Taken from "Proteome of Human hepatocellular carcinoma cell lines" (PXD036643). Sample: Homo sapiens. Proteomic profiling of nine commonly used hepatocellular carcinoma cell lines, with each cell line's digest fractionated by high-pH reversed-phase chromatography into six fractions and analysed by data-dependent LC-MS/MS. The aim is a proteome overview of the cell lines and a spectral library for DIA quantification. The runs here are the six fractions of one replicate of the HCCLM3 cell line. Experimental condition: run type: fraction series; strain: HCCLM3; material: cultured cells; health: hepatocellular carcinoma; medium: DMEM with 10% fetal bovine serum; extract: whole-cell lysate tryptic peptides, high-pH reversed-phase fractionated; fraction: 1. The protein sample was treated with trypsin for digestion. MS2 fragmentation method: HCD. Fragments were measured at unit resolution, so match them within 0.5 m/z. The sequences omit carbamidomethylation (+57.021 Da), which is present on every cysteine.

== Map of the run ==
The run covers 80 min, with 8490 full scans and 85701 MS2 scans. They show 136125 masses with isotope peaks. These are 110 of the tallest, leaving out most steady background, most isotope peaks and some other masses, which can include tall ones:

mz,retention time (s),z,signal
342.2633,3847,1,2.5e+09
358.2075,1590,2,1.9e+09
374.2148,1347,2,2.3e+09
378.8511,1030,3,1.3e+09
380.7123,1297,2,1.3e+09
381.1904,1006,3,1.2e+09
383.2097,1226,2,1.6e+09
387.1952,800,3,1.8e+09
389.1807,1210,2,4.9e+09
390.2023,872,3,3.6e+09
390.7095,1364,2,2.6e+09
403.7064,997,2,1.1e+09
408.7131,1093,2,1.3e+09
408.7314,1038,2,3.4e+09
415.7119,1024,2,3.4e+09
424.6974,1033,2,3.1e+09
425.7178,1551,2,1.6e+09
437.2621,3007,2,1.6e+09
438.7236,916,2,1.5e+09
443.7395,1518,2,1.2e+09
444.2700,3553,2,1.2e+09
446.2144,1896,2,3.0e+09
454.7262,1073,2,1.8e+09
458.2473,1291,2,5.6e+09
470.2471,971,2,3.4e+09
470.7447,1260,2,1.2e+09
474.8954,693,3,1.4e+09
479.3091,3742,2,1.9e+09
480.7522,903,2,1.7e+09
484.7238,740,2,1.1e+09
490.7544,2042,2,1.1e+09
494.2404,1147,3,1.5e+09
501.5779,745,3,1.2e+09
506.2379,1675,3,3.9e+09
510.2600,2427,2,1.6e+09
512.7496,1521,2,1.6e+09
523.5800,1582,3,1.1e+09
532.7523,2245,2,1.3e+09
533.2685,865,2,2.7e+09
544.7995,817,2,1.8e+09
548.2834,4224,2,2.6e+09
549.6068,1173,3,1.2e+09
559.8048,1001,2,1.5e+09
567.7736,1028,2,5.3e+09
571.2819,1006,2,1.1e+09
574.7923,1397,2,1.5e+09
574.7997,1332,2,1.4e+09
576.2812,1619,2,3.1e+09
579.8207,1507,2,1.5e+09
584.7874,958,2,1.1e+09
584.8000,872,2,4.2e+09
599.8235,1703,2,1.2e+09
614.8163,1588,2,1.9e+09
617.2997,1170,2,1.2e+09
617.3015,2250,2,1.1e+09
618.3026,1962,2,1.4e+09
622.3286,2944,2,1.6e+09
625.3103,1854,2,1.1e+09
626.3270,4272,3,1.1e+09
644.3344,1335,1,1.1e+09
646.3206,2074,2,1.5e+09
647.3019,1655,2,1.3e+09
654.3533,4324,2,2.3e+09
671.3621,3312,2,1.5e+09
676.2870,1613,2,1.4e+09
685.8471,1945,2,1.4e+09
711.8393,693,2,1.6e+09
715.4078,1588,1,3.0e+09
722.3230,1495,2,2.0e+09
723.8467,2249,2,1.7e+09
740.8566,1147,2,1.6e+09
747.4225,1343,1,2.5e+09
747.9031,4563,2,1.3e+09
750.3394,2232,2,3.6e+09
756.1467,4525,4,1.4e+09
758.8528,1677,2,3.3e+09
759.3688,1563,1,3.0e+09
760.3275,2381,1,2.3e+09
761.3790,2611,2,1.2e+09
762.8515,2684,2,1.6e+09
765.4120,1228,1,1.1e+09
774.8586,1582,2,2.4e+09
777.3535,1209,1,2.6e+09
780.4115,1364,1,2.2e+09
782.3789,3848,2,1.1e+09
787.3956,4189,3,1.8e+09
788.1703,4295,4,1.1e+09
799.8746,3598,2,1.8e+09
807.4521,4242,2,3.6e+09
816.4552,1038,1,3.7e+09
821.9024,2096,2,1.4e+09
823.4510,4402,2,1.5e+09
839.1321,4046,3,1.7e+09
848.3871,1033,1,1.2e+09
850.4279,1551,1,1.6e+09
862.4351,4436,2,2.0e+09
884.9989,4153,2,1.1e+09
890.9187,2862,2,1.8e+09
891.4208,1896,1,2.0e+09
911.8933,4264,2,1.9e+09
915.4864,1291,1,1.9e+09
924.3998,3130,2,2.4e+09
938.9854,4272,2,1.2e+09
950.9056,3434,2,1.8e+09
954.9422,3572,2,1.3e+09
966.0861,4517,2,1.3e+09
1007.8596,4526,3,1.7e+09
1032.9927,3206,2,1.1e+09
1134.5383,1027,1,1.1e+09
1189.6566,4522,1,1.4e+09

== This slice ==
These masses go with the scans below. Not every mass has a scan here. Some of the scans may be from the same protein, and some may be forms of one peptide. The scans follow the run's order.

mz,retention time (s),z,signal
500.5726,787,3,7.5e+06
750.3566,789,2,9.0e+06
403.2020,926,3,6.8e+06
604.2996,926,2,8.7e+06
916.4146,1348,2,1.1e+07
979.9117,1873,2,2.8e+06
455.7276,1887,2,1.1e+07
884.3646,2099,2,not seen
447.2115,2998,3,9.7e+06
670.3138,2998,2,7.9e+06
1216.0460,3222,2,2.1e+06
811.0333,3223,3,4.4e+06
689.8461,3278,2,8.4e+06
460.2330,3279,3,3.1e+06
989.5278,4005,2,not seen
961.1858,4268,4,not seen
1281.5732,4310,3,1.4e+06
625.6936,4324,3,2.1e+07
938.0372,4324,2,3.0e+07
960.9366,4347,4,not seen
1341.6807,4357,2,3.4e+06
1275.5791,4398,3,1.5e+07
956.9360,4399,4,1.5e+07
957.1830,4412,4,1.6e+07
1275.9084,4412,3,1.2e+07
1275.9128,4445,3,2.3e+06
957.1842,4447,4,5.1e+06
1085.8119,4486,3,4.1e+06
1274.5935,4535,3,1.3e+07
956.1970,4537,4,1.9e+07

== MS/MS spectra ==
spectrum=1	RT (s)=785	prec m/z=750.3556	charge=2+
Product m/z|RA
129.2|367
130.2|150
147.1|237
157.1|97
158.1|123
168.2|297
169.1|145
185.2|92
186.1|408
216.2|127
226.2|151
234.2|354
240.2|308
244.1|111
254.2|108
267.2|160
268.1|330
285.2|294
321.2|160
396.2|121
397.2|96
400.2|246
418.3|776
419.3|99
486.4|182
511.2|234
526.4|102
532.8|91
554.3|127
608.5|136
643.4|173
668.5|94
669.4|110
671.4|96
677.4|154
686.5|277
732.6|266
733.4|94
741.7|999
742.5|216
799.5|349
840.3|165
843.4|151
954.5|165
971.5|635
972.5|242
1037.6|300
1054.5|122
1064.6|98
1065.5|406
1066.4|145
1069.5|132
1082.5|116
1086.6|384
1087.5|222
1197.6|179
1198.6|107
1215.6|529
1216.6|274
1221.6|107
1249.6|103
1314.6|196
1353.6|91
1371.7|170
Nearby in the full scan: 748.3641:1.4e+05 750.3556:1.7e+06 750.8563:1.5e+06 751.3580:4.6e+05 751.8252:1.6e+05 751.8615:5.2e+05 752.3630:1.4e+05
Identified fragments:
- y1, 147.1
- y2, 234.2
- y3, 321.2
- y4, 418.3
- y6, 643.4
- y7, 799.5
- y9, 971.5
- y9++, 486.4
- y10, 1086.6
- y11, 1215.6
- y11++, 608.5
- y12, 1314.6
- y13, 1371.7
- y13++, 686.5
- b2, 186.1
- b3, 285.2
- b9, 954.5
- b10, 1082.5
- b13, 1353.6
- y1-H2O, 129.2
- y2-H2O, 216.2
- y10-NH3, 1069.5
- y11-H2O, 1197.6
- b2-H2O, 168.2
- b3-H2O, 267.2
- b3-NH3, 268.1
- b4-H2O, 396.2
- b5-H2O, 511.2
- b8-NH3, 840.3
- b10-H2O, 1064.6
- b10-NH3, 1065.5
- b12-NH3, 1249.6
- a2, 158.1
- y4-H2O or y7++, 400.2
- b13++ or y13-H2O++, 677.4
- precursor-H2O++, 741.7
- y4 isotope, 419.3
- y9 isotope, 972.5
- b10-NH3 isotope, 1066.4
- y10 isotope, 1087.5
- y11 isotope, 1216.6
Ranking:
1. QGVEDGDRPQPSSK 99%
Protein: Corrinoid adenosyltransferase MMAB (MMAB, Q96EY8)

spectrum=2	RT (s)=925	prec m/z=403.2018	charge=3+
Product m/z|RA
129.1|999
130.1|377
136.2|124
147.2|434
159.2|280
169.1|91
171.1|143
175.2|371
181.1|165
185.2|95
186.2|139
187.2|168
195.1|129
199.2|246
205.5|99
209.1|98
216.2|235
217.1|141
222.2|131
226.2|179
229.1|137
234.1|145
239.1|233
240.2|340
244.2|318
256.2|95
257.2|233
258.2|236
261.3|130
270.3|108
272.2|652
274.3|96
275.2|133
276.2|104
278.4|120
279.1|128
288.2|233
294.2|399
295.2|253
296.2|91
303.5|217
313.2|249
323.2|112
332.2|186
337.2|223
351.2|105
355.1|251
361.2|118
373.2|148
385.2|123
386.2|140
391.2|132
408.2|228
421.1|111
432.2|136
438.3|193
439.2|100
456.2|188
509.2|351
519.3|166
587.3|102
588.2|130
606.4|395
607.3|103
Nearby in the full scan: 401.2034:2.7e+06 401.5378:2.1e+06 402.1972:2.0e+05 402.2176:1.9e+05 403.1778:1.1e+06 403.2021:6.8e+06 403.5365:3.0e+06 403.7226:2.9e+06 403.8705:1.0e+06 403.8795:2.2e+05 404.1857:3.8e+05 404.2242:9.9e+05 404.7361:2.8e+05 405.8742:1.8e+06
Identified fragments:
- y1, 147.2
- y2, 294.2
- y3, 408.2
- y4, 509.2
- y5, 606.4
- b2, 257.2
- y3-NH3, 391.2
- b2-NH3, 240.2
- y1-H2O or b2++, 129.1
- y5 isotope, 607.3
Ranking:
1. QKDTEPTNFK 99%
Protein: Condensin complex subunit 2 (NCAPH, Q15003)

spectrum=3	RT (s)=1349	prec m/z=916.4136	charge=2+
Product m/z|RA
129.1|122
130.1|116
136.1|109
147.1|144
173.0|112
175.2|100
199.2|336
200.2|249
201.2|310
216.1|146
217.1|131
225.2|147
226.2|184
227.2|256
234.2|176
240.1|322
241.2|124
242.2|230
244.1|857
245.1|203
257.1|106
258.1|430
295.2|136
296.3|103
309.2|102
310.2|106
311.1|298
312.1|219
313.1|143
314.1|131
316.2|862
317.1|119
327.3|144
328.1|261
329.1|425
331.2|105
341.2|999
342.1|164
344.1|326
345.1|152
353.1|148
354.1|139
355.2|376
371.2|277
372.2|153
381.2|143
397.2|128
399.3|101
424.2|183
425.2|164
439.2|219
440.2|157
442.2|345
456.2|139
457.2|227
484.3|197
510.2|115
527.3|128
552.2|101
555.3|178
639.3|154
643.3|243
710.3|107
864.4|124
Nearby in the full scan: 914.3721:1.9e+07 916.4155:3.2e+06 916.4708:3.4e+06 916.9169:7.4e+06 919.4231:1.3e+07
Identified fragments:
- y1, 147.1
- y2, 244.1
- y3, 341.2
- y4, 442.2
- b2, 201.2
- b3, 316.2
- y1-H2O, 129.1
- y2-H2O, 226.2
- y4-H2O, 424.2
- a2, 173.0
- Y immonium, 136.1
Ranking:
1. AEDMYSAQSHQAATPPK 80%
2. ENKMSYQSSSTEERR 10%
More than one sequence is compatible with the scan.
Protein: G-protein coupled receptor family C group 5 member C (GPRC5C, Q9NQ84), if the peptide is right

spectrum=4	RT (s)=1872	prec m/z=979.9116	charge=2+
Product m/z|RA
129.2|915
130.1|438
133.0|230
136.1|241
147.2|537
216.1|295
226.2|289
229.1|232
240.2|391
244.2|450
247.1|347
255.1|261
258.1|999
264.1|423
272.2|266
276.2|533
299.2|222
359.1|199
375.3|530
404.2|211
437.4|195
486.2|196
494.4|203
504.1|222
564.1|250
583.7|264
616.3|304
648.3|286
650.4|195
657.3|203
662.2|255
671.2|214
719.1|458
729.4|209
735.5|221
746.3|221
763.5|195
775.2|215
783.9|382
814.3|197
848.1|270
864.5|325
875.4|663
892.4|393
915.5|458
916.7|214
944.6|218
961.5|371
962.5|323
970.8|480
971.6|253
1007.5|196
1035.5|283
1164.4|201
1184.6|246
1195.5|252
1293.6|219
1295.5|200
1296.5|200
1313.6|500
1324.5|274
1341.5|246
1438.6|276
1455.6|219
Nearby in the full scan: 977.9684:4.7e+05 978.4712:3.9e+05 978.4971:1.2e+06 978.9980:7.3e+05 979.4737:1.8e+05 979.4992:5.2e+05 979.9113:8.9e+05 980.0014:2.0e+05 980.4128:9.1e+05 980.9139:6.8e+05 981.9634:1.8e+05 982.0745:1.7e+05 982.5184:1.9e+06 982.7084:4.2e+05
Identified fragments:
- y1, 147.2
- y2, 276.2
- y3, 375.3
- y4, 504.1
- b4, 494.4
- b5, 650.4
- b6, 763.5
- b7, 892.4
- b10, 1341.5
- b11, 1455.6
- y1-H2O, 129.2
- y6-H2O, 729.4
- b6-NH3, 746.3
- b7-NH3, 875.4
- b8-NH3, 1035.5
- b9-NH3, 1195.5
- b10-NH3, 1324.5
- b11-NH3, 1438.6
- a2, 264.1
- a6, 735.5
- precursor-H2O++, 970.8
- Y immonium, 136.1
Ranking:
1. QYSDRLECCENEVEK 99%
Protein: NEDD8 ultimate buster 1 (NUB1, Q9Y5A7)

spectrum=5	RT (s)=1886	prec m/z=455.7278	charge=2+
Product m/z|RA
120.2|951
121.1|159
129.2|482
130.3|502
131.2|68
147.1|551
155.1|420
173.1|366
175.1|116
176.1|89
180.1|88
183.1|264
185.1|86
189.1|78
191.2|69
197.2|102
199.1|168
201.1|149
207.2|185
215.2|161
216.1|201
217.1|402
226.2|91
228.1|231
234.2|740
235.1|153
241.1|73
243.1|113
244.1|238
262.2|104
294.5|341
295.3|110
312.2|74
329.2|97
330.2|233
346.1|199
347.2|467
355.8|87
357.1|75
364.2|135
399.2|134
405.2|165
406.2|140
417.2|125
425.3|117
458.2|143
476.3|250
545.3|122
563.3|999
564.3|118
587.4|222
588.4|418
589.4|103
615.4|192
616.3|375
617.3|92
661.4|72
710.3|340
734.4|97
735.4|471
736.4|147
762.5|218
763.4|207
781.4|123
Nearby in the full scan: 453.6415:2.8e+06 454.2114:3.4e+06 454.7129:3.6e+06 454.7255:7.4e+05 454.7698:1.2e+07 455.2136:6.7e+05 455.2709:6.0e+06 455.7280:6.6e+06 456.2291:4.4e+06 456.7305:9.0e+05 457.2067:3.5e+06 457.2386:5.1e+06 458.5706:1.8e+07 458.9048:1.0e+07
Identified fragments:
- y1, 147.1
- y2, 234.2
- y3, 347.2
- y4, 476.3
- y5, 563.3
- y6, 710.3
- y6++, 355.8
- y7, 781.4
- b2, 201.1
- y1-H2O, 129.2
- y2-H2O, 216.1
- y3-H2O, 329.2
- y4-H2O, 458.2
- y5-H2O, 545.3
- b2-H2O, 183.1
- b4-H2O, 417.2
- a2, 173.1
- y3-NH3 or b3-H2O, 330.2
- F immonium, 120.2
Ranking:
1. EAFSELSK 99%
Protein: Epidermal growth factor receptor kinase substrate 8 (EPS8, Q12929)

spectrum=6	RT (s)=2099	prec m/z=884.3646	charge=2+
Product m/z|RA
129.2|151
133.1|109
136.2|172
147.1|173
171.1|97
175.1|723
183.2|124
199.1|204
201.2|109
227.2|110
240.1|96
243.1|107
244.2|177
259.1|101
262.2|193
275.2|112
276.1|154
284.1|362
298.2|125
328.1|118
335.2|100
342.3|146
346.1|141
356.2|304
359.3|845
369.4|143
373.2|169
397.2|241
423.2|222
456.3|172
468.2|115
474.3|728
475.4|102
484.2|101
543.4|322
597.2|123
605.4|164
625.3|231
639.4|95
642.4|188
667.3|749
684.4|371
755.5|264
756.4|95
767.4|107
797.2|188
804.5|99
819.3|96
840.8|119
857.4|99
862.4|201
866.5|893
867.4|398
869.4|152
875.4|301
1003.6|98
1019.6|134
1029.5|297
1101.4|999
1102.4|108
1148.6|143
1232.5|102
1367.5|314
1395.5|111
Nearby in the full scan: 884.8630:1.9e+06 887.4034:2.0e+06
Identified fragments:
- y2, 276.1
- y3, 373.2
- y5, 667.3
- y8++, 484.2
- y14++, 840.8
- b4, 423.2
- b10, 1101.4
- b11, 1232.5
- b12, 1395.5
- y2-NH3, 259.1
- y3-NH3, 356.2
- a2, 147.1
- a3, 244.2
- y1 or b2, 175.1
- precursor-H2O++, 875.4
- Y immonium, 136.2
- b10 isotope, 1102.4
Ranking:
1. SSPEQSYQGDMYPTR, carrying a sodium ion in place of a proton (+21.982 Da) at an undetermined site 90%
Protein: G-protein coupled receptor family C group 5 member C (GPRC5C, Q9NQ84)

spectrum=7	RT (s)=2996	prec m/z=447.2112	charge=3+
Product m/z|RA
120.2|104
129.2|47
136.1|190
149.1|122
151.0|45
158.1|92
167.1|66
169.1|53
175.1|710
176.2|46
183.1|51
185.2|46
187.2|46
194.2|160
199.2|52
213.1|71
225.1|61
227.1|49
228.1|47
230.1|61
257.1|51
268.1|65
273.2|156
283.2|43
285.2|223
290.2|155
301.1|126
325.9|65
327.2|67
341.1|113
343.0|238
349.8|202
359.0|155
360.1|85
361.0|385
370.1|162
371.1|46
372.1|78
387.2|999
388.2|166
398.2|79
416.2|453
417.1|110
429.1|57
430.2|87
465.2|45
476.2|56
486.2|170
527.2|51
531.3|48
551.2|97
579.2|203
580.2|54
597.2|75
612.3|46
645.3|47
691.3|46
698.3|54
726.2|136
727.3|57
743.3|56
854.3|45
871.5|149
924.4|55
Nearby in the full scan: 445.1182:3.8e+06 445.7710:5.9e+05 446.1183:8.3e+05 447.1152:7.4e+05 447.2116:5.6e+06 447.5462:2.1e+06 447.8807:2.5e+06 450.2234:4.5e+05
Identified fragments:
- y1, 175.1
- y2, 290.2
- y3, 387.2
- y3++, 194.2
- y4, 486.2
- y7, 924.4
- y8++, 531.3
- b3, 416.2
- b4, 579.2
- b5, 726.2
- b6, 854.3
- y1-NH3, 158.1
- y2-NH3, 273.2
- y3-NH3, 370.1
- y6-H2O, 743.3
- b3-H2O, 398.2
- a4, 551.2
- F immonium, 120.2
- Y immonium, 136.1
- y3-NH3 isotope, 371.1
- b3 isotope, 417.1
- b4 isotope, 580.2
- b5 isotope, 727.3
Ranking:
1. MFHYFQVPDR 99%
Protein: N-acetyl-D-glucosamine kinase (NAGK, Q9UJ70)

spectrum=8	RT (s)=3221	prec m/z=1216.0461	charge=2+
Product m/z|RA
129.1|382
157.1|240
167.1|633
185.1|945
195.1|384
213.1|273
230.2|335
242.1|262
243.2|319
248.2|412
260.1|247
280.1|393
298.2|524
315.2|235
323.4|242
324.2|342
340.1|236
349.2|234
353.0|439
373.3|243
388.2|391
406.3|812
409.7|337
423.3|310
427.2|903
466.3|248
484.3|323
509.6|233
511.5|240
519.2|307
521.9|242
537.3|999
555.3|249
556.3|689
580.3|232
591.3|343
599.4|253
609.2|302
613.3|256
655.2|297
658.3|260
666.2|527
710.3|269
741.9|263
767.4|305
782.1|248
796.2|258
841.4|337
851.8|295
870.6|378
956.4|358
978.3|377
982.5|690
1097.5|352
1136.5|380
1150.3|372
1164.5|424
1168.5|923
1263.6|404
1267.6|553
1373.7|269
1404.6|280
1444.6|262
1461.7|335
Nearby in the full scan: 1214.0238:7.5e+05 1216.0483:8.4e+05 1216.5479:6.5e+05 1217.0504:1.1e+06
Identified fragments:
- y2, 248.2
- y3, 349.2
- y4, 406.3
- y5, 537.3
- y6, 666.2
- y7, 767.4
- y10, 982.5
- y11, 1097.5
- y12, 1168.5
- y13, 1267.6
- y14, 1404.6
- y15, 1461.7
- b5, 484.3
- b6, 613.3
- b8, 841.4
- b11, 1164.5
- b12, 1263.6
- y1-H2O, 129.1
- y15-NH3, 1444.6
- b5-H2O, 466.3
- a11, 1136.5
Ranking:
1. DAPSLEEVEGHVADGSATEMGTTK 99%
Protein: Condensin complex subunit 2 (NCAPH, Q15003)

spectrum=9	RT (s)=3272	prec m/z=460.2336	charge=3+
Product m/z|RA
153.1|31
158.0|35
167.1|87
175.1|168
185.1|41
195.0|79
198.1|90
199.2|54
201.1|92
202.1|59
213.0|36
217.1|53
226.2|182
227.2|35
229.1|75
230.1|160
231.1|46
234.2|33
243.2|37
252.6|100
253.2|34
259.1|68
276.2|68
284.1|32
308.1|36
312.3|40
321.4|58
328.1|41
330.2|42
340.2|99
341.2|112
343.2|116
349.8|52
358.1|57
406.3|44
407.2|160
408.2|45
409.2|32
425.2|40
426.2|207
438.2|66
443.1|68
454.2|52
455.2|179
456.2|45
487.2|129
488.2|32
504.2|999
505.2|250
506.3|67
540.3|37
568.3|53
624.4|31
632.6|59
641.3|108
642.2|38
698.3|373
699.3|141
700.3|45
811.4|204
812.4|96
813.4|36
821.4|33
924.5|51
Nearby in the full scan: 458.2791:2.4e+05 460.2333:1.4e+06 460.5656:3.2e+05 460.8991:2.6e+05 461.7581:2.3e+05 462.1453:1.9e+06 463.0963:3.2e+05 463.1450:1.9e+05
Identified fragments:
- y1, 175.1
- y2, 276.2
- y3, 407.2
- y4, 504.2
- y4++, 252.6
- y5, 641.3
- y6, 698.3
- y6++, 349.8
- y7, 811.4
- y7++, 406.3
- y8, 924.5
- b2, 226.2
- b3, 340.2
- b4, 455.2
- b5, 568.3
- y1-NH3, 158.0
- y2-NH3, 259.1
- a2, 198.1
- y4-NH3 or b9++, 487.2
- y3 isotope, 408.2
- b4 isotope, 456.2
- y4 isotope, 505.2
- y5 isotope, 642.2
- y6 isotope, 699.3
- y7 isotope, 812.4
Ranking:
1. PQNDLLGHPMTR 99%
Protein: UDP-glucuronosyltransferase 1A10 (UGT1A10, Q9HAW8) (or a close relative)

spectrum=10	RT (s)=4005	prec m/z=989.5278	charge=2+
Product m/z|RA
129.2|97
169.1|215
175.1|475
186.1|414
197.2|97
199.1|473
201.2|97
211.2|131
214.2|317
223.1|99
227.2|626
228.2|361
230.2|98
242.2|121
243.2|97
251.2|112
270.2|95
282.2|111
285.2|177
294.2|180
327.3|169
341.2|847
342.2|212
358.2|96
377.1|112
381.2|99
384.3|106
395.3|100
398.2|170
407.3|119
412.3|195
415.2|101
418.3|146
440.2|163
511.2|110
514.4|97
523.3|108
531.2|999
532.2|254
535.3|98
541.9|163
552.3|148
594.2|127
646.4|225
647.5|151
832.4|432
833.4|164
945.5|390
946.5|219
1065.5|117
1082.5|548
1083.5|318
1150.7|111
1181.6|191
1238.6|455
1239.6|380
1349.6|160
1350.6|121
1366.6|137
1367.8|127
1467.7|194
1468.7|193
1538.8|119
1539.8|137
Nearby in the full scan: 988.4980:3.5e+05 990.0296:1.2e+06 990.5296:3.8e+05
Identified fragments:
- y1, 175.1
- y3, 418.3
- y4, 531.2
- y5, 646.4
- y6, 832.4
- y7, 945.5
- y8, 1082.5
- y8++, 541.9
- y9, 1181.6
- y10, 1238.6
- y11, 1366.6
- y12, 1467.7
- y13, 1538.8
- b2, 227.2
- b3, 341.2
- b4, 440.2
- b5, 511.2
- y4-NH3, 514.4
- y8-NH3, 1065.5
- a2, 199.1
- a4, 412.3
- y4 isotope, 532.2
- y6 isotope, 833.4
- y7 isotope, 946.5
- y8 isotope, 1083.5
- y10 isotope, 1239.6
- y11 isotope, 1367.8
- y12 isotope, 1468.7
- y13 isotope, 1539.8
Ranking:
1. LLNVATQGVHLWDLQDR 99%
Protein: WD repeat-containing protein 26 (WDR26, Q9H7D7)

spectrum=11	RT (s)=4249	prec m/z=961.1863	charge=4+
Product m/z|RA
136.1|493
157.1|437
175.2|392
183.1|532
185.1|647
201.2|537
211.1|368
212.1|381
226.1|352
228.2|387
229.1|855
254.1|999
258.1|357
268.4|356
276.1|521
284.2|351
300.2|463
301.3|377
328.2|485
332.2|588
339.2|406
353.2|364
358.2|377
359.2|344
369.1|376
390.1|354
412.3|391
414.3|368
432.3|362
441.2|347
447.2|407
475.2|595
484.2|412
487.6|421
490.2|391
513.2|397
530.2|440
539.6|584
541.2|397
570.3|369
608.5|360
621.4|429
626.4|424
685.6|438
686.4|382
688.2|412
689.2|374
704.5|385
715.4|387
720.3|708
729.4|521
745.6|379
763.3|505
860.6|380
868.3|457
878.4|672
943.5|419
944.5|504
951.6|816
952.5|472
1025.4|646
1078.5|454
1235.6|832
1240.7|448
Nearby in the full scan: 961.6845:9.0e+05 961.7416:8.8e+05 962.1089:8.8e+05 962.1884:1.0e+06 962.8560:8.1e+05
Identified fragments:
- y4, 447.2
- y8, 878.4
- y9, 1025.4
- y11, 1235.6
- b5, 570.3
- b10++, 490.2
- b11, 1078.5
- b12++, 621.4
- b14++, 729.4
- b18++, 951.6
- y3 or b3, 332.2
- Y immonium, 136.1
Ranking:
1. AFITHAGSHGVYESICNGVPM[Oxidation]VMMPLFGDQMDNAK at M+1 30%
2. AFITHAGSHGVYESICNGVPMVM[Oxidation]MPLFGDQMDNAK at M+1 30%
3. AFITHAGSHGVYESICNGVPMVMM[Oxidation]PLFGDQMDNAK at M+1 25%
Too few site-determining ions to place the modification firmly.
Protein: UDP-glucuronosyltransferase 1A10 (UGT1A10, Q9HAW8) (or a close relative)

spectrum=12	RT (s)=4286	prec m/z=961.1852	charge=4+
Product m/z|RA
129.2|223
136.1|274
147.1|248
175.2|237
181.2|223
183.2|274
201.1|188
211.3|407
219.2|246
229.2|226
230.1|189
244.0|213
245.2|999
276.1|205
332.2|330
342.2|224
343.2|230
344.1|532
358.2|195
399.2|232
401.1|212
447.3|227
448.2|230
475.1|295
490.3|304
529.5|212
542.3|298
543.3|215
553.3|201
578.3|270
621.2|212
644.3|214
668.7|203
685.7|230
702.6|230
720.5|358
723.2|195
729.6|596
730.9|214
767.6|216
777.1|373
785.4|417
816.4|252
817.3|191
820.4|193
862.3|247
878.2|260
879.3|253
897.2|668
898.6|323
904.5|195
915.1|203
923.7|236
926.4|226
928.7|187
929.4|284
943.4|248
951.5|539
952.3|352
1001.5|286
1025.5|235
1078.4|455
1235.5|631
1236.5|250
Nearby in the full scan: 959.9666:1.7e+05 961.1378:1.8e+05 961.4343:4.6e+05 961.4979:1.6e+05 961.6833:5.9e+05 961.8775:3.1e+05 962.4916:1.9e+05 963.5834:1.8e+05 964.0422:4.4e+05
Identified fragments:
- y1, 147.1
- y4, 447.3
- y5, 578.3
- y8, 878.2
- y9, 1025.5
- y11, 1235.5
- b2, 219.2
- b8, 785.4
- b10++, 490.3
- b11, 1078.4
- b12++, 621.2
- b13++, 685.7
- b14++, 729.6
- b18++, 951.5
- y1-H2O, 129.2
- b9-H2O, 904.5
- a5, 542.3
- b2-H2O or y2-NH3, 201.1
- y3 or b3, 332.2
- Y immonium, 136.1
- y11 isotope, 1236.5
Ranking:
1. AFITHAGSHGVYESICNGVPMVM[Oxidation]MPLFGDQMDNAK at M+1 45%
2. AFITHAGSHGVYESICN[Deamidated]GVPMVM[Oxidation]MPLFGDQMDNAK 15%
3. AFITHAGSHGVYESICN[Deamidated]GVPM[Oxidation]VMMPLFGDQMDNAK 15%
4. AFITHAGSHGVYESICN[Deamidated]GVPMVMM[Oxidation]PLFGDQMDNAK 15%
Protein: UDP-glucuronosyltransferase 1A10 (UGT1A10, Q9HAW8) (or a close relative)

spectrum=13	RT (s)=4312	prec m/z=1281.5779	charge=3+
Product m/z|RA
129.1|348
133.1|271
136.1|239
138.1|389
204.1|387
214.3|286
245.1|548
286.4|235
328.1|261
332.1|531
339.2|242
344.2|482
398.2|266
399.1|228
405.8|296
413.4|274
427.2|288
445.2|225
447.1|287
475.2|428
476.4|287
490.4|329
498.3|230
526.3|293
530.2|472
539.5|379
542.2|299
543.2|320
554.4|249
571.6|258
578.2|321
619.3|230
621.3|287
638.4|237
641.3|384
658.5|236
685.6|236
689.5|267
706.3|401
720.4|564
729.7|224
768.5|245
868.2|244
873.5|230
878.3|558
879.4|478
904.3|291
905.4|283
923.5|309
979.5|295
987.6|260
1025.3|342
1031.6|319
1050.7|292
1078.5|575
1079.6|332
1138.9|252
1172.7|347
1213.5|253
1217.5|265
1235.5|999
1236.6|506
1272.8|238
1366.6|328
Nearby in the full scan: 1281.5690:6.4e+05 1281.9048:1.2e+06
Identified fragments:
- y4, 447.1
- y5, 578.2
- y6, 706.3
- y8, 878.3
- y9, 1025.3
- y11, 1235.5
- y12, 1366.6
- b6, 641.3
- b10, 979.5
- b10++, 490.4
- b11, 1078.5
- b12++, 621.3
- b17++, 923.5
- y1-H2O, 129.1
- y11-H2O, 1217.5
- y3 or b3, 332.1
- Y immonium, 136.1
- b11 isotope, 1079.6
Ranking:
1. AFITHAGSHGVYESICN[Deamidated]GVPM[Oxidation]VMMPLFGDQMDNAK at M+1 60%
2. AFITHAGSHGVYESICNGVPM[Oxidation]VMMPLFGDQMDNAK at M+2 20%
3. AFITHAGSHGVYESICNGVPMVM[Oxidation]MPLFGDQMDNAK at M+2 5%
Protein: UDP-glucuronosyltransferase 1A10 (UGT1A10, Q9HAW8) (or a close relative)

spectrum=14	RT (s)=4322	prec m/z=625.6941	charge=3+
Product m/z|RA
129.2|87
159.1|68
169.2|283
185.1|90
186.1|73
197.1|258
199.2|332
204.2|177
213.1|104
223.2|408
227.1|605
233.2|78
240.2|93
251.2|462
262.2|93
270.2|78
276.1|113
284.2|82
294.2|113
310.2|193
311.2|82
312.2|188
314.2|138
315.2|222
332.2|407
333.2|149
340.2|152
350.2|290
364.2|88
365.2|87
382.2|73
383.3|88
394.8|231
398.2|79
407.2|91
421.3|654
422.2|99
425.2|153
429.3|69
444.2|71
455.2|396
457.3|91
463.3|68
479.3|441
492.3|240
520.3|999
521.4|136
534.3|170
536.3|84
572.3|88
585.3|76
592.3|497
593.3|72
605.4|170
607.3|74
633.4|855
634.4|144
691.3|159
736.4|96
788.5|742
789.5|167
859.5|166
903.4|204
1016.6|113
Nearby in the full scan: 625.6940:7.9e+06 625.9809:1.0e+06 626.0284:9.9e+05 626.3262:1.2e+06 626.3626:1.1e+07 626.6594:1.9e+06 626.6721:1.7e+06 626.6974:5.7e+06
Identified fragments:
- y2, 204.2
- y3, 332.2
- y4, 479.3
- y4++, 240.2
- y5, 592.3
- y6, 691.3
- y7, 788.5
- y7++, 394.8
- y8, 903.4
- y9, 1016.6
- b2, 251.2
- b3, 350.2
- b4, 421.3
- b5, 520.3
- b6, 633.4
- b8, 859.5
- y3-H2O, 314.2
- y3-NH3, 315.2
- b2-H2O, 233.2
- a2, 223.2
- a5, 492.3
- a6, 605.4
- b4 isotope, 422.2
- b5 isotope, 521.4
- y5 isotope, 593.3
- b6 isotope, 634.4
- y7 isotope, 789.5
Ranking:
1. HIVAVLPEIDPVLFQGK 99%
Protein: N-acetyl-D-glucosamine kinase (NAGK, Q9UJ70)

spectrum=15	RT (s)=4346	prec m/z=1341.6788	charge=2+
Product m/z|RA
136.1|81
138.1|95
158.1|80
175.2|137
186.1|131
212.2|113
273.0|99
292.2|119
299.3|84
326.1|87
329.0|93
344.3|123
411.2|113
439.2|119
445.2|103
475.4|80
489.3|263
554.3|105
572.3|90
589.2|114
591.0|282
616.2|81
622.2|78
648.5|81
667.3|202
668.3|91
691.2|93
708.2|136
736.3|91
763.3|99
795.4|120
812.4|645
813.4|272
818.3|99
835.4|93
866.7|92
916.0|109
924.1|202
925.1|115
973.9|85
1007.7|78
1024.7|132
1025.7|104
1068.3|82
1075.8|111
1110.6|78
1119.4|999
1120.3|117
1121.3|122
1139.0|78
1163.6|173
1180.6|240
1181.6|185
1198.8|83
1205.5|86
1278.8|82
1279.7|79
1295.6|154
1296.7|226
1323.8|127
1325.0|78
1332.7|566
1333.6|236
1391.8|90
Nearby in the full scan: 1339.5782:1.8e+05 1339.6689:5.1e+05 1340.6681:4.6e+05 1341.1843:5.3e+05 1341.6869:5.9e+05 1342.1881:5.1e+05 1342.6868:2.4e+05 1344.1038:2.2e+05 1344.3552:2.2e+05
Identified fragments:
- y1, 175.2
- y5, 489.3
- y8, 812.4
- y11, 1180.6
- y12, 1295.6
- y17++, 924.1
- y18++, 973.9
- y20++, 1075.8
- y21++, 1119.4
- b2, 186.1
- b3, 273.0
- b5, 445.2
- b7, 589.2
- b8, 736.3
- b9, 835.4
- y11-NH3, 1163.6
- y13-NH3, 1391.8
- b7-NH3, 572.3
- b9-NH3, 818.3
- a8, 708.2
- y8 isotope, 813.4
- y11 isotope, 1181.6
Ranking:
1. NASGDSGFVPNNILDIVRPPESGLGR at M+1 80%
2. NASGDSGFVPNN[Deamidated]ILDIVRPPESGLGR 10%
3. NASGDSGFVPN[Deamidated]NILDIVRPPESGLGR 5%
Either deamidation, or the instrument picked a heavier isotope.
Protein: Epidermal growth factor receptor kinase substrate 8 (EPS8, Q12929)

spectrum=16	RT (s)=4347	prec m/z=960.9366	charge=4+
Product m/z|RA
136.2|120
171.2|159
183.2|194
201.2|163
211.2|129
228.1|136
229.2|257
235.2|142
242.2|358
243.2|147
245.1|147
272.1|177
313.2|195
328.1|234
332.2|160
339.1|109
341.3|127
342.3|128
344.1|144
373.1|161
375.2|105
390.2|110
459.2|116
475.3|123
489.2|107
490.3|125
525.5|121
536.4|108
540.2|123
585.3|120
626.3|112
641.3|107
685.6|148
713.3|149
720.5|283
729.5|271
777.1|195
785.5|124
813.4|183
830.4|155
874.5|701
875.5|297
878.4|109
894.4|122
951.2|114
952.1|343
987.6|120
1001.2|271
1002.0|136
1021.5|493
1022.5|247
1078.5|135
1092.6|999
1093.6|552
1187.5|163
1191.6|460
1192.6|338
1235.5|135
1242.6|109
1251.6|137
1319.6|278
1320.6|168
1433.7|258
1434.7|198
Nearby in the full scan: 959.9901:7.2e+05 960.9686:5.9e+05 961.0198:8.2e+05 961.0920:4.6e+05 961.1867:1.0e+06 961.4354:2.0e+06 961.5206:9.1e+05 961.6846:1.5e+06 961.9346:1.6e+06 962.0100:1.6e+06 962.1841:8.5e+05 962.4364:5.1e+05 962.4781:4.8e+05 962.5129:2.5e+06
Identified fragments:
- y8, 894.4
- y11, 1251.6
- y11++, 626.3
- b6, 641.3
- b8, 785.5
- b10++, 490.3
- b11, 1078.5
- b14++, 729.5
- b19++, 1001.2
- y2-NH3 or b2-H2O, 201.2
- y3 or b3, 332.2
- Y immonium, 136.2
Ranking:
1. AFITHAGSHGVYESICNGVPMVMMPLFGDQM[Oxidation]DNAK 75%
2. AFITHAGSHGVYESICNGVPMVMM[Oxidation]PLFGDQMDNAK 5%
Too few site-determining ions to place the modification firmly.
Protein: UDP-glucuronosyltransferase 1A10 (UGT1A10, Q9HAW8) (or a close relative), if the peptide is right

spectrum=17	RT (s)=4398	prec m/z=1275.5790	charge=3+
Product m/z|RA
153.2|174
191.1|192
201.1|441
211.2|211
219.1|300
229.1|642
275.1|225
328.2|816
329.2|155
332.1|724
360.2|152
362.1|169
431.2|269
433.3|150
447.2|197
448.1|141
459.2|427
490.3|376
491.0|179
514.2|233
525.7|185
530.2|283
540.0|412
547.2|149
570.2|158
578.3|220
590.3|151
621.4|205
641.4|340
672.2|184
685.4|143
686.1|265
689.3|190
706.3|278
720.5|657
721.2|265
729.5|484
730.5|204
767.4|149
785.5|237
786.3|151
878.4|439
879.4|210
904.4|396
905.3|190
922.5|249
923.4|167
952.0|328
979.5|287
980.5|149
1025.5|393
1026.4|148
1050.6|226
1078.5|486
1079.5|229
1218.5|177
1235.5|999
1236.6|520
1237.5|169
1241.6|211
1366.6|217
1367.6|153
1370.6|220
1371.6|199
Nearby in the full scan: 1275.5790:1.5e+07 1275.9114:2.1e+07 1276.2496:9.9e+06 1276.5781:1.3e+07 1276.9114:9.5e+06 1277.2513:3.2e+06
Identified fragments:
- y4, 447.2
- y5, 578.3
- y6, 706.3
- y8, 878.4
- y9, 1025.5
- y11, 1235.5
- y12, 1366.6
- b2, 219.1
- b4, 433.3
- b5, 570.2
- b6, 641.4
- b8, 785.5
- b9, 922.5
- b10, 979.5
- b10++, 490.3
- b11, 1078.5
- b11++, 540.0
- b12, 1241.6
- b12++, 621.4
- b13, 1370.6
- b13++, 686.1
- b14++, 729.5
- y6-NH3, 689.3
- y11-NH3, 1218.5
- b8-H2O, 767.4
- a2, 191.1
- a11, 1050.6
- b2-H2O or y2-NH3, 201.1
- y3 or b3, 332.1
- b8 isotope, 786.3
- y8 isotope, 879.4
- b9 isotope, 923.4
- b10 isotope, 980.5
- y9 isotope, 1026.4
- b11 isotope, 1079.5
- y11 isotope, 1236.6
- y12 isotope, 1367.6
- b13 isotope, 1371.6
Ranking:
1. AFITHAGSHGVYESICNGVPMVMMPLFGDQMDNAK 99%
Protein: UDP-glucuronosyltransferase 1A10 (UGT1A10, Q9HAW8) (or a close relative)

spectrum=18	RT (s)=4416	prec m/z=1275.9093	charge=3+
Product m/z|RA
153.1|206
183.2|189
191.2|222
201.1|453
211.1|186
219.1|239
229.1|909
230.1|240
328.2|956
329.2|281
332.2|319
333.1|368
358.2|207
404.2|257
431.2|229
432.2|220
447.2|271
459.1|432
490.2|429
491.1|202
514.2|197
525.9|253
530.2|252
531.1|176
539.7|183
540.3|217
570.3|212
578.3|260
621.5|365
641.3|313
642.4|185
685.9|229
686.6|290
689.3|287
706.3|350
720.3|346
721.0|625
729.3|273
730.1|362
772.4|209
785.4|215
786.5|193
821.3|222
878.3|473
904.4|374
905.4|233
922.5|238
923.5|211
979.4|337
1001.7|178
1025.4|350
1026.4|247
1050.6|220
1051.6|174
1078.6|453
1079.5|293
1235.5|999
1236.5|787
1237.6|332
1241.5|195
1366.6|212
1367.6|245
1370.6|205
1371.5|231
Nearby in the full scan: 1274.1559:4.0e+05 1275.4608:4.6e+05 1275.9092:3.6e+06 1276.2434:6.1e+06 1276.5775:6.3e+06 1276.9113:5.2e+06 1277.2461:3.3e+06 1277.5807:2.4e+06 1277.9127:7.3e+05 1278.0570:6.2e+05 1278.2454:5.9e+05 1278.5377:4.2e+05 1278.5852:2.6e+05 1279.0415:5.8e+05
Against scan 17, the neutral mass is about 0.99 Da heavier. Shared peaks include scan 17's b14++, y4, y5, y6, y8, y9, y11 and y12.
Identified fragments:
- y4, 447.2
- y5, 578.3
- y6, 706.3
- y7, 821.3
- y8, 878.3
- y9, 1025.4
- y11, 1235.5
- y12, 1366.6
- b2, 219.1
- b5, 570.3
- b6, 641.3
- b8, 785.4
- b9, 922.5
- b10, 979.4
- b10++, 490.2
- b11, 1078.6
- b11++, 539.7
- b12, 1241.5
- b12++, 621.5
- b13, 1370.6
- b13++, 685.9
- b14++, 729.3
- b19++, 1001.7
- y6-NH3, 689.3
- a2, 191.2
- y3 or b3, 332.2
- y9 isotope, 1026.4
- b11 isotope, 1079.5
- y11 isotope, 1236.5
Ranking:
1. AFITHAGSHGVYESICN[Deamidated]GVPMVMMPLFGDQMDNAK 98%
Protein: UDP-glucuronosyltransferase 1A10 (UGT1A10, Q9HAW8) (or a close relative)

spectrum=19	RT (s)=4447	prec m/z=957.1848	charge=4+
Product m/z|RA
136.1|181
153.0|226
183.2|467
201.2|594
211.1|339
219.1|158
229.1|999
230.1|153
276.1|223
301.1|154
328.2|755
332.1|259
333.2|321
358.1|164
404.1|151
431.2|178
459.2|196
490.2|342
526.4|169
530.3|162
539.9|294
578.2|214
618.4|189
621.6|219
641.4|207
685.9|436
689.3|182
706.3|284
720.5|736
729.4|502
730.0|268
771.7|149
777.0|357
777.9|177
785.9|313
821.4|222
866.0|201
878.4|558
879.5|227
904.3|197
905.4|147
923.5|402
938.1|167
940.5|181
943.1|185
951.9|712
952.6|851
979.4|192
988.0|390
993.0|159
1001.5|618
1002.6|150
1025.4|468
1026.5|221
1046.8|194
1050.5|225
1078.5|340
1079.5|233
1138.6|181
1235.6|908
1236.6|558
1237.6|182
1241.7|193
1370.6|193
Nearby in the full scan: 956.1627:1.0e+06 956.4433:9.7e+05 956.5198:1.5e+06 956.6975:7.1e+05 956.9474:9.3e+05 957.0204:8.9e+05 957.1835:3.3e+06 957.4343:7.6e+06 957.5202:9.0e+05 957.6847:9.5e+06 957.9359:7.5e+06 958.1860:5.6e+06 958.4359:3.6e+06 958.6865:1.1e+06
Same neutral mass as scan 18, in a different charge state. Shared peaks include scan 18's b14++, b19++, y5, y6, y7, y8, y9 and y11.
Identified fragments:
- y5, 578.2
- y6, 706.3
- y7, 821.4
- y8, 878.4
- y9, 1025.4
- y10, 1138.6
- y11, 1235.6
- y11++, 618.4
- b2, 219.1
- b6, 641.4
- b10, 979.4
- b10++, 490.2
- b11, 1078.5
- b11++, 539.9
- b12, 1241.7
- b12++, 621.6
- b13, 1370.6
- b13++, 685.9
- b14++, 729.4
- b15++, 785.9
- b16++, 866.0
- b17++, 923.5
- b18++, 951.9
- b19++, 1001.5
- y6-NH3, 689.3
- b18-H2O++, 943.1
- y2-NH3 or b2-H2O, 201.2
- y3 or b3, 332.1
- Y immonium, 136.1
- y8 isotope, 879.5
- y9 isotope, 1026.5
- b11 isotope, 1079.5
- y11 isotope, 1236.6
Ranking:
1. AFITHAGSHGVYESICN[Deamidated]GVPMVMMPLFGDQMDNAK 95%
Protein: UDP-glucuronosyltransferase 1A10 (UGT1A10, Q9HAW8) (or a close relative)

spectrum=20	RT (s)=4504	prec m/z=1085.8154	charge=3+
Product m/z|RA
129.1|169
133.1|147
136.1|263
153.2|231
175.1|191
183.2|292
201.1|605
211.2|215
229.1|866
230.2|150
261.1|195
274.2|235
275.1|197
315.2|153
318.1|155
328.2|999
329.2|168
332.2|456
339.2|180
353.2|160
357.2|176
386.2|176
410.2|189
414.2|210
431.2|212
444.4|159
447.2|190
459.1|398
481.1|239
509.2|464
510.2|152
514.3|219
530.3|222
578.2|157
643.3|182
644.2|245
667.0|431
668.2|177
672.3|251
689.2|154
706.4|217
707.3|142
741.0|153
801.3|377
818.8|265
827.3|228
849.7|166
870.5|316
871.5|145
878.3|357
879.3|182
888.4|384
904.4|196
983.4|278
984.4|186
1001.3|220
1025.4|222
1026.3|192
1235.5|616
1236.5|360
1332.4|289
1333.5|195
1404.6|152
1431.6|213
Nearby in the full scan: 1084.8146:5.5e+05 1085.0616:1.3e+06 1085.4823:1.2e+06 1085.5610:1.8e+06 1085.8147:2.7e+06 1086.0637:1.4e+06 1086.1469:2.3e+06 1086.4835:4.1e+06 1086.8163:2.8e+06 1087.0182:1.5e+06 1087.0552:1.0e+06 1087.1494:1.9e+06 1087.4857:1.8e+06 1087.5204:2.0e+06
Compared with scan 17, the neutral mass is about 569.29 Da lighter. Shared peaks include scan 17's y4, y5, y6, y8, y9 and y11. Moved by the same mass: scan 17's b9 to 353.2 (b4 here), b10 to 410.2 (b5 here), b11 to 509.2 (b6 here), b12 to 672.3 (b7 here), b13 to 801.3 (b8 here).
Identified fragments:
- y3, 332.2
- y4, 447.2
- y5, 578.2
- y6, 706.4
- y8, 878.3
- y9, 1025.4
- y11, 1235.5
- b4, 353.2
- b5, 410.2
- b6, 509.2
- b7, 672.3
- b8, 801.3
- b9, 888.4
- b10, 1001.3
- b13, 1332.4
- b13++, 667.0
- b14, 1431.6
- y2-NH3, 201.1
- y3-NH3, 315.2
- y6-NH3, 689.2
- b10-H2O, 983.4
- b2 or y1-H2O, 129.1
- Y immonium, 136.1
- b6 isotope, 510.2
- y8 isotope, 879.3
- b10-H2O isotope, 984.4
- y11 isotope, 1236.5
- b13 isotope, 1333.5
Ranking:
1. AGSHGVYESICNGVPMVMMPLFGDQMDNAK 99%
Protein: UDP-glucuronosyltransferase 1A10 (UGT1A10, Q9HAW8) (or a close relative)

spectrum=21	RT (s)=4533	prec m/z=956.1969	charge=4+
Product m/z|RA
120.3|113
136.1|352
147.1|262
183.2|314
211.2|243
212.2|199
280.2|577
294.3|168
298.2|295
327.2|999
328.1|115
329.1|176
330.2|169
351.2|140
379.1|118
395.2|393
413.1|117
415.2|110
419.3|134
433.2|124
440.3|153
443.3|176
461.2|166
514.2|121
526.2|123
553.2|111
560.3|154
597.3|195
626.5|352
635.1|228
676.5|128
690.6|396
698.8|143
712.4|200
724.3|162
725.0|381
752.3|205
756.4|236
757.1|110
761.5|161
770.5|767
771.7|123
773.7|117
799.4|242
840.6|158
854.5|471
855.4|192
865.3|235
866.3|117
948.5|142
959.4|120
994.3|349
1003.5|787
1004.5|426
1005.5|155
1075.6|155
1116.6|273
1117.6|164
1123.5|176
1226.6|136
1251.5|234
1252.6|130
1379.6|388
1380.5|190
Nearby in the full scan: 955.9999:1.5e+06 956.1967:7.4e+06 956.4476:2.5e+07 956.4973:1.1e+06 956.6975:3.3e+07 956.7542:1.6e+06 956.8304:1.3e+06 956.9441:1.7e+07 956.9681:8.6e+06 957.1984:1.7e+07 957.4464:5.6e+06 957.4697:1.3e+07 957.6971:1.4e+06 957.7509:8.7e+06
Identified fragments:
- y1, 147.1
- y2, 294.3
- y3, 395.2
- y4, 526.2
- y5, 597.3
- y6, 712.4
- y7, 799.4
- y9, 1003.5
- y10, 1116.6
- b6, 752.3
- b7++, 433.2
- b9, 1123.5
- b11, 1251.5
- b11++, 626.5
- b12, 1379.6
- b12++, 690.6
- b13++, 770.5
- b15++, 854.5
- b17++, 959.4
- b19-H2O++, 1075.6
- a6, 724.3
- b7 or b23+++, 865.3
- Y immonium, 136.1
- y9 isotope, 1004.5
- y10 isotope, 1117.6
- b11 isotope, 1252.6
- b12 isotope, 1380.5
Ranking:
1. GIFCHHLEEGAQCPAPLSYVPNDLLGFSDAMTFK 99%
Protein: UDP-glucuronosyltransferase 1A10 (UGT1A10, Q9HAW8)

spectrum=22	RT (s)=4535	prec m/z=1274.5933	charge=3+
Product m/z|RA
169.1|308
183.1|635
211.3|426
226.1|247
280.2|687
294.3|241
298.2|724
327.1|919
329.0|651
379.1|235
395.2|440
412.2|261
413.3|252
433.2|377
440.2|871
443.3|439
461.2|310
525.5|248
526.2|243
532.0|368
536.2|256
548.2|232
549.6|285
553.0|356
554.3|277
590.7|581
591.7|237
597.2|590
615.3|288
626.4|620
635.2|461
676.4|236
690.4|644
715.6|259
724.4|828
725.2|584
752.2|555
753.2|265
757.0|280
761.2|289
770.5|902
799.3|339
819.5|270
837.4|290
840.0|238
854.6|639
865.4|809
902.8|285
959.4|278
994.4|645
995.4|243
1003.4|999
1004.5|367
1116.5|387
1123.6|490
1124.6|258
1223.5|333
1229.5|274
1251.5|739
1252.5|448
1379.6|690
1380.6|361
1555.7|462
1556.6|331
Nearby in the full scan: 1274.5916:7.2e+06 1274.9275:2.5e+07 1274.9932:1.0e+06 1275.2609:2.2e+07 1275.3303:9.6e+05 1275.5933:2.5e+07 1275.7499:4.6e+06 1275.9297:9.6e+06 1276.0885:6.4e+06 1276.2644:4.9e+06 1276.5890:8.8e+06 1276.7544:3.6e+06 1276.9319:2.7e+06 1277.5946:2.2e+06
The same neutral mass as scan 21, in a different charge state and at about the same time. The peaks in common include scan 21's b17++, y2, y3, y4, y5, y7, y9 and y10.
Identified fragments:
- y2, 294.3
- y3, 395.2
- y4, 526.2
- y5, 597.2
- y7, 799.3
- y9, 1003.4
- y10, 1116.5
- y11, 1229.5
- y14, 1555.7
- b5, 615.3
- b6, 752.2
- b7, 865.4
- b7++, 433.2
- b8, 994.4
- b9, 1123.6
- b10++, 590.7
- b11, 1251.5
- b11++, 626.4
- b12, 1379.6
- b12++, 690.4
- b13++, 770.5
- b15++, 854.6
- b17++, 959.4
- b13-H2O++, 761.2
- a7, 837.4
- b16++ or b24+++, 902.8
- b6 isotope, 753.2
- b8 isotope, 995.4
- y9 isotope, 1004.5
- b9 isotope, 1124.6
- b11 isotope, 1252.5
- b12 isotope, 1380.6
- y14 isotope, 1556.6
Ranking:
1. GIFCHHLEEGAQCPAPLSYVPNDLLGFSDAMTFK 99%
Protein: UDP-glucuronosyltransferase 1A10 (UGT1A10, Q9HAW8)

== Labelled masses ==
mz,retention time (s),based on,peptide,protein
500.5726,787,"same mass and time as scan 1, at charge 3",QGVEDGDRPQPSSK,MMAB
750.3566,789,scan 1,QGVEDGDRPQPSSK,MMAB
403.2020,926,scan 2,QKDTEPTNFK,NCAPH
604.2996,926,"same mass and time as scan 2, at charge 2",QKDTEPTNFK,NCAPH
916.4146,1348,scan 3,AEDMYSAQSHQAATPPK (uncertain),"GPRC5C, if the peptide is right"
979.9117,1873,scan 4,QYSDRLECCENEVEK,NUB1
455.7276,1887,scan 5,EAFSELSK,EPS8
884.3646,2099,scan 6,"SSPEQSYQGDMYPTR and a sodium ion in place of a proton (+21.982 Da), position not fixed by the fragments",GPRC5C
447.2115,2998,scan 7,MFHYFQVPDR,NAGK
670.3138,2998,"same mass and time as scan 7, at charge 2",MFHYFQVPDR,NAGK
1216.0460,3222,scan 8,DAPSLEEVEGHVADGSATEMGTTK,NCAPH
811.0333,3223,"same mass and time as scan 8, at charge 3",DAPSLEEVEGHVADGSATEMGTTK,NCAPH
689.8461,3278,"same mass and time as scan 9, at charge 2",PQNDLLGHPMTR,UGT1A10 (or a close relative)
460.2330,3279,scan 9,PQNDLLGHPMTR,UGT1A10 (or a close relative)
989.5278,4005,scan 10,LLNVATQGVHLWDLQDR,WDR26
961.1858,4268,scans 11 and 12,AFITHAGSHGVYESICNGVPMVM[Oxidation]MPLFGDQMDNAK at M+1 (modification uncertain),UGT1A10 (or a close relative)
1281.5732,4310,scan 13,AFITHAGSHGVYESICN[Deamidated]GVPM[Oxidation]VMMPLFGDQMDNAK at M+1 (modification uncertain),UGT1A10 (or a close relative)
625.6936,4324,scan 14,HIVAVLPEIDPVLFQGK,NAGK
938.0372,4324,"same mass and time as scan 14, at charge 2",HIVAVLPEIDPVLFQGK,NAGK
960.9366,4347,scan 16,AFITHAGSHGVYESICNGVPMVMMPLFGDQM[Oxidation]DNAK (uncertain),"UGT1A10 (or a close relative), if the peptide is right"
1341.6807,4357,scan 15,NASGDSGFVPNNILDIVRPPESGLGR at M+1 (uncertain),EPS8
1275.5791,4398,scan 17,AFITHAGSHGVYESICNGVPMVMMPLFGDQMDNAK,UGT1A10 (or a close relative)
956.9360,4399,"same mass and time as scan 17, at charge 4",AFITHAGSHGVYESICNGVPMVMMPLFGDQMDNAK,UGT1A10 (or a close relative)
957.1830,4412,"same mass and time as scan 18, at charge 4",AFITHAGSHGVYESICN[Deamidated]GVPMVMMPLFGDQMDNAK,UGT1A10 (or a close relative)
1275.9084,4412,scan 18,AFITHAGSHGVYESICN[Deamidated]GVPMVMMPLFGDQMDNAK,UGT1A10 (or a close relative)
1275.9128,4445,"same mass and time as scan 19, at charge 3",AFITHAGSHGVYESICN[Deamidated]GVPMVMMPLFGDQMDNAK,UGT1A10 (or a close relative)
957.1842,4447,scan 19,AFITHAGSHGVYESICN[Deamidated]GVPMVMMPLFGDQMDNAK,UGT1A10 (or a close relative)
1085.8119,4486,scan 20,AGSHGVYESICNGVPMVMMPLFGDQMDNAK,UGT1A10 (or a close relative)
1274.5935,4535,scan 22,GIFCHHLEEGAQCPAPLSYVPNDLLGFSDAMTFK,UGT1A10
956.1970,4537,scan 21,GIFCHHLEEGAQCPAPLSYVPNDLLGFSDAMTFK,UGT1A10

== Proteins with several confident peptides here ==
- Scans 2 and 8: 2 peptides of Condensin complex subunit 2 (NCAPH, Q15003). These scans cover residues 143-152 and 186-209 of its 741 residues.
- Scans 5 and 15: 2 peptides of Epidermal growth factor receptor kinase substrate 8 (EPS8, Q12929). These scans cover residues 292-299 and 572-597 of its 822 residues.
- Scans 7 and 14: 2 peptides of N-acetyl-D-glucosamine kinase (NAGK, Q9UJ70). These scans cover residues 188-197 and 245-261 of its 344 residues.
- Scans 9, 11, 12, 13, 17, 18, 19, 20, 21 and 22: 4 peptides of UDP-glucuronosyltransferase 1A10 (UGT1A10, Q9HAW8). These scans cover residues 171-204 and 353-399 of its 530 residues. 3 of the peptides could also come from a close relative. Scan 16 may belong here too.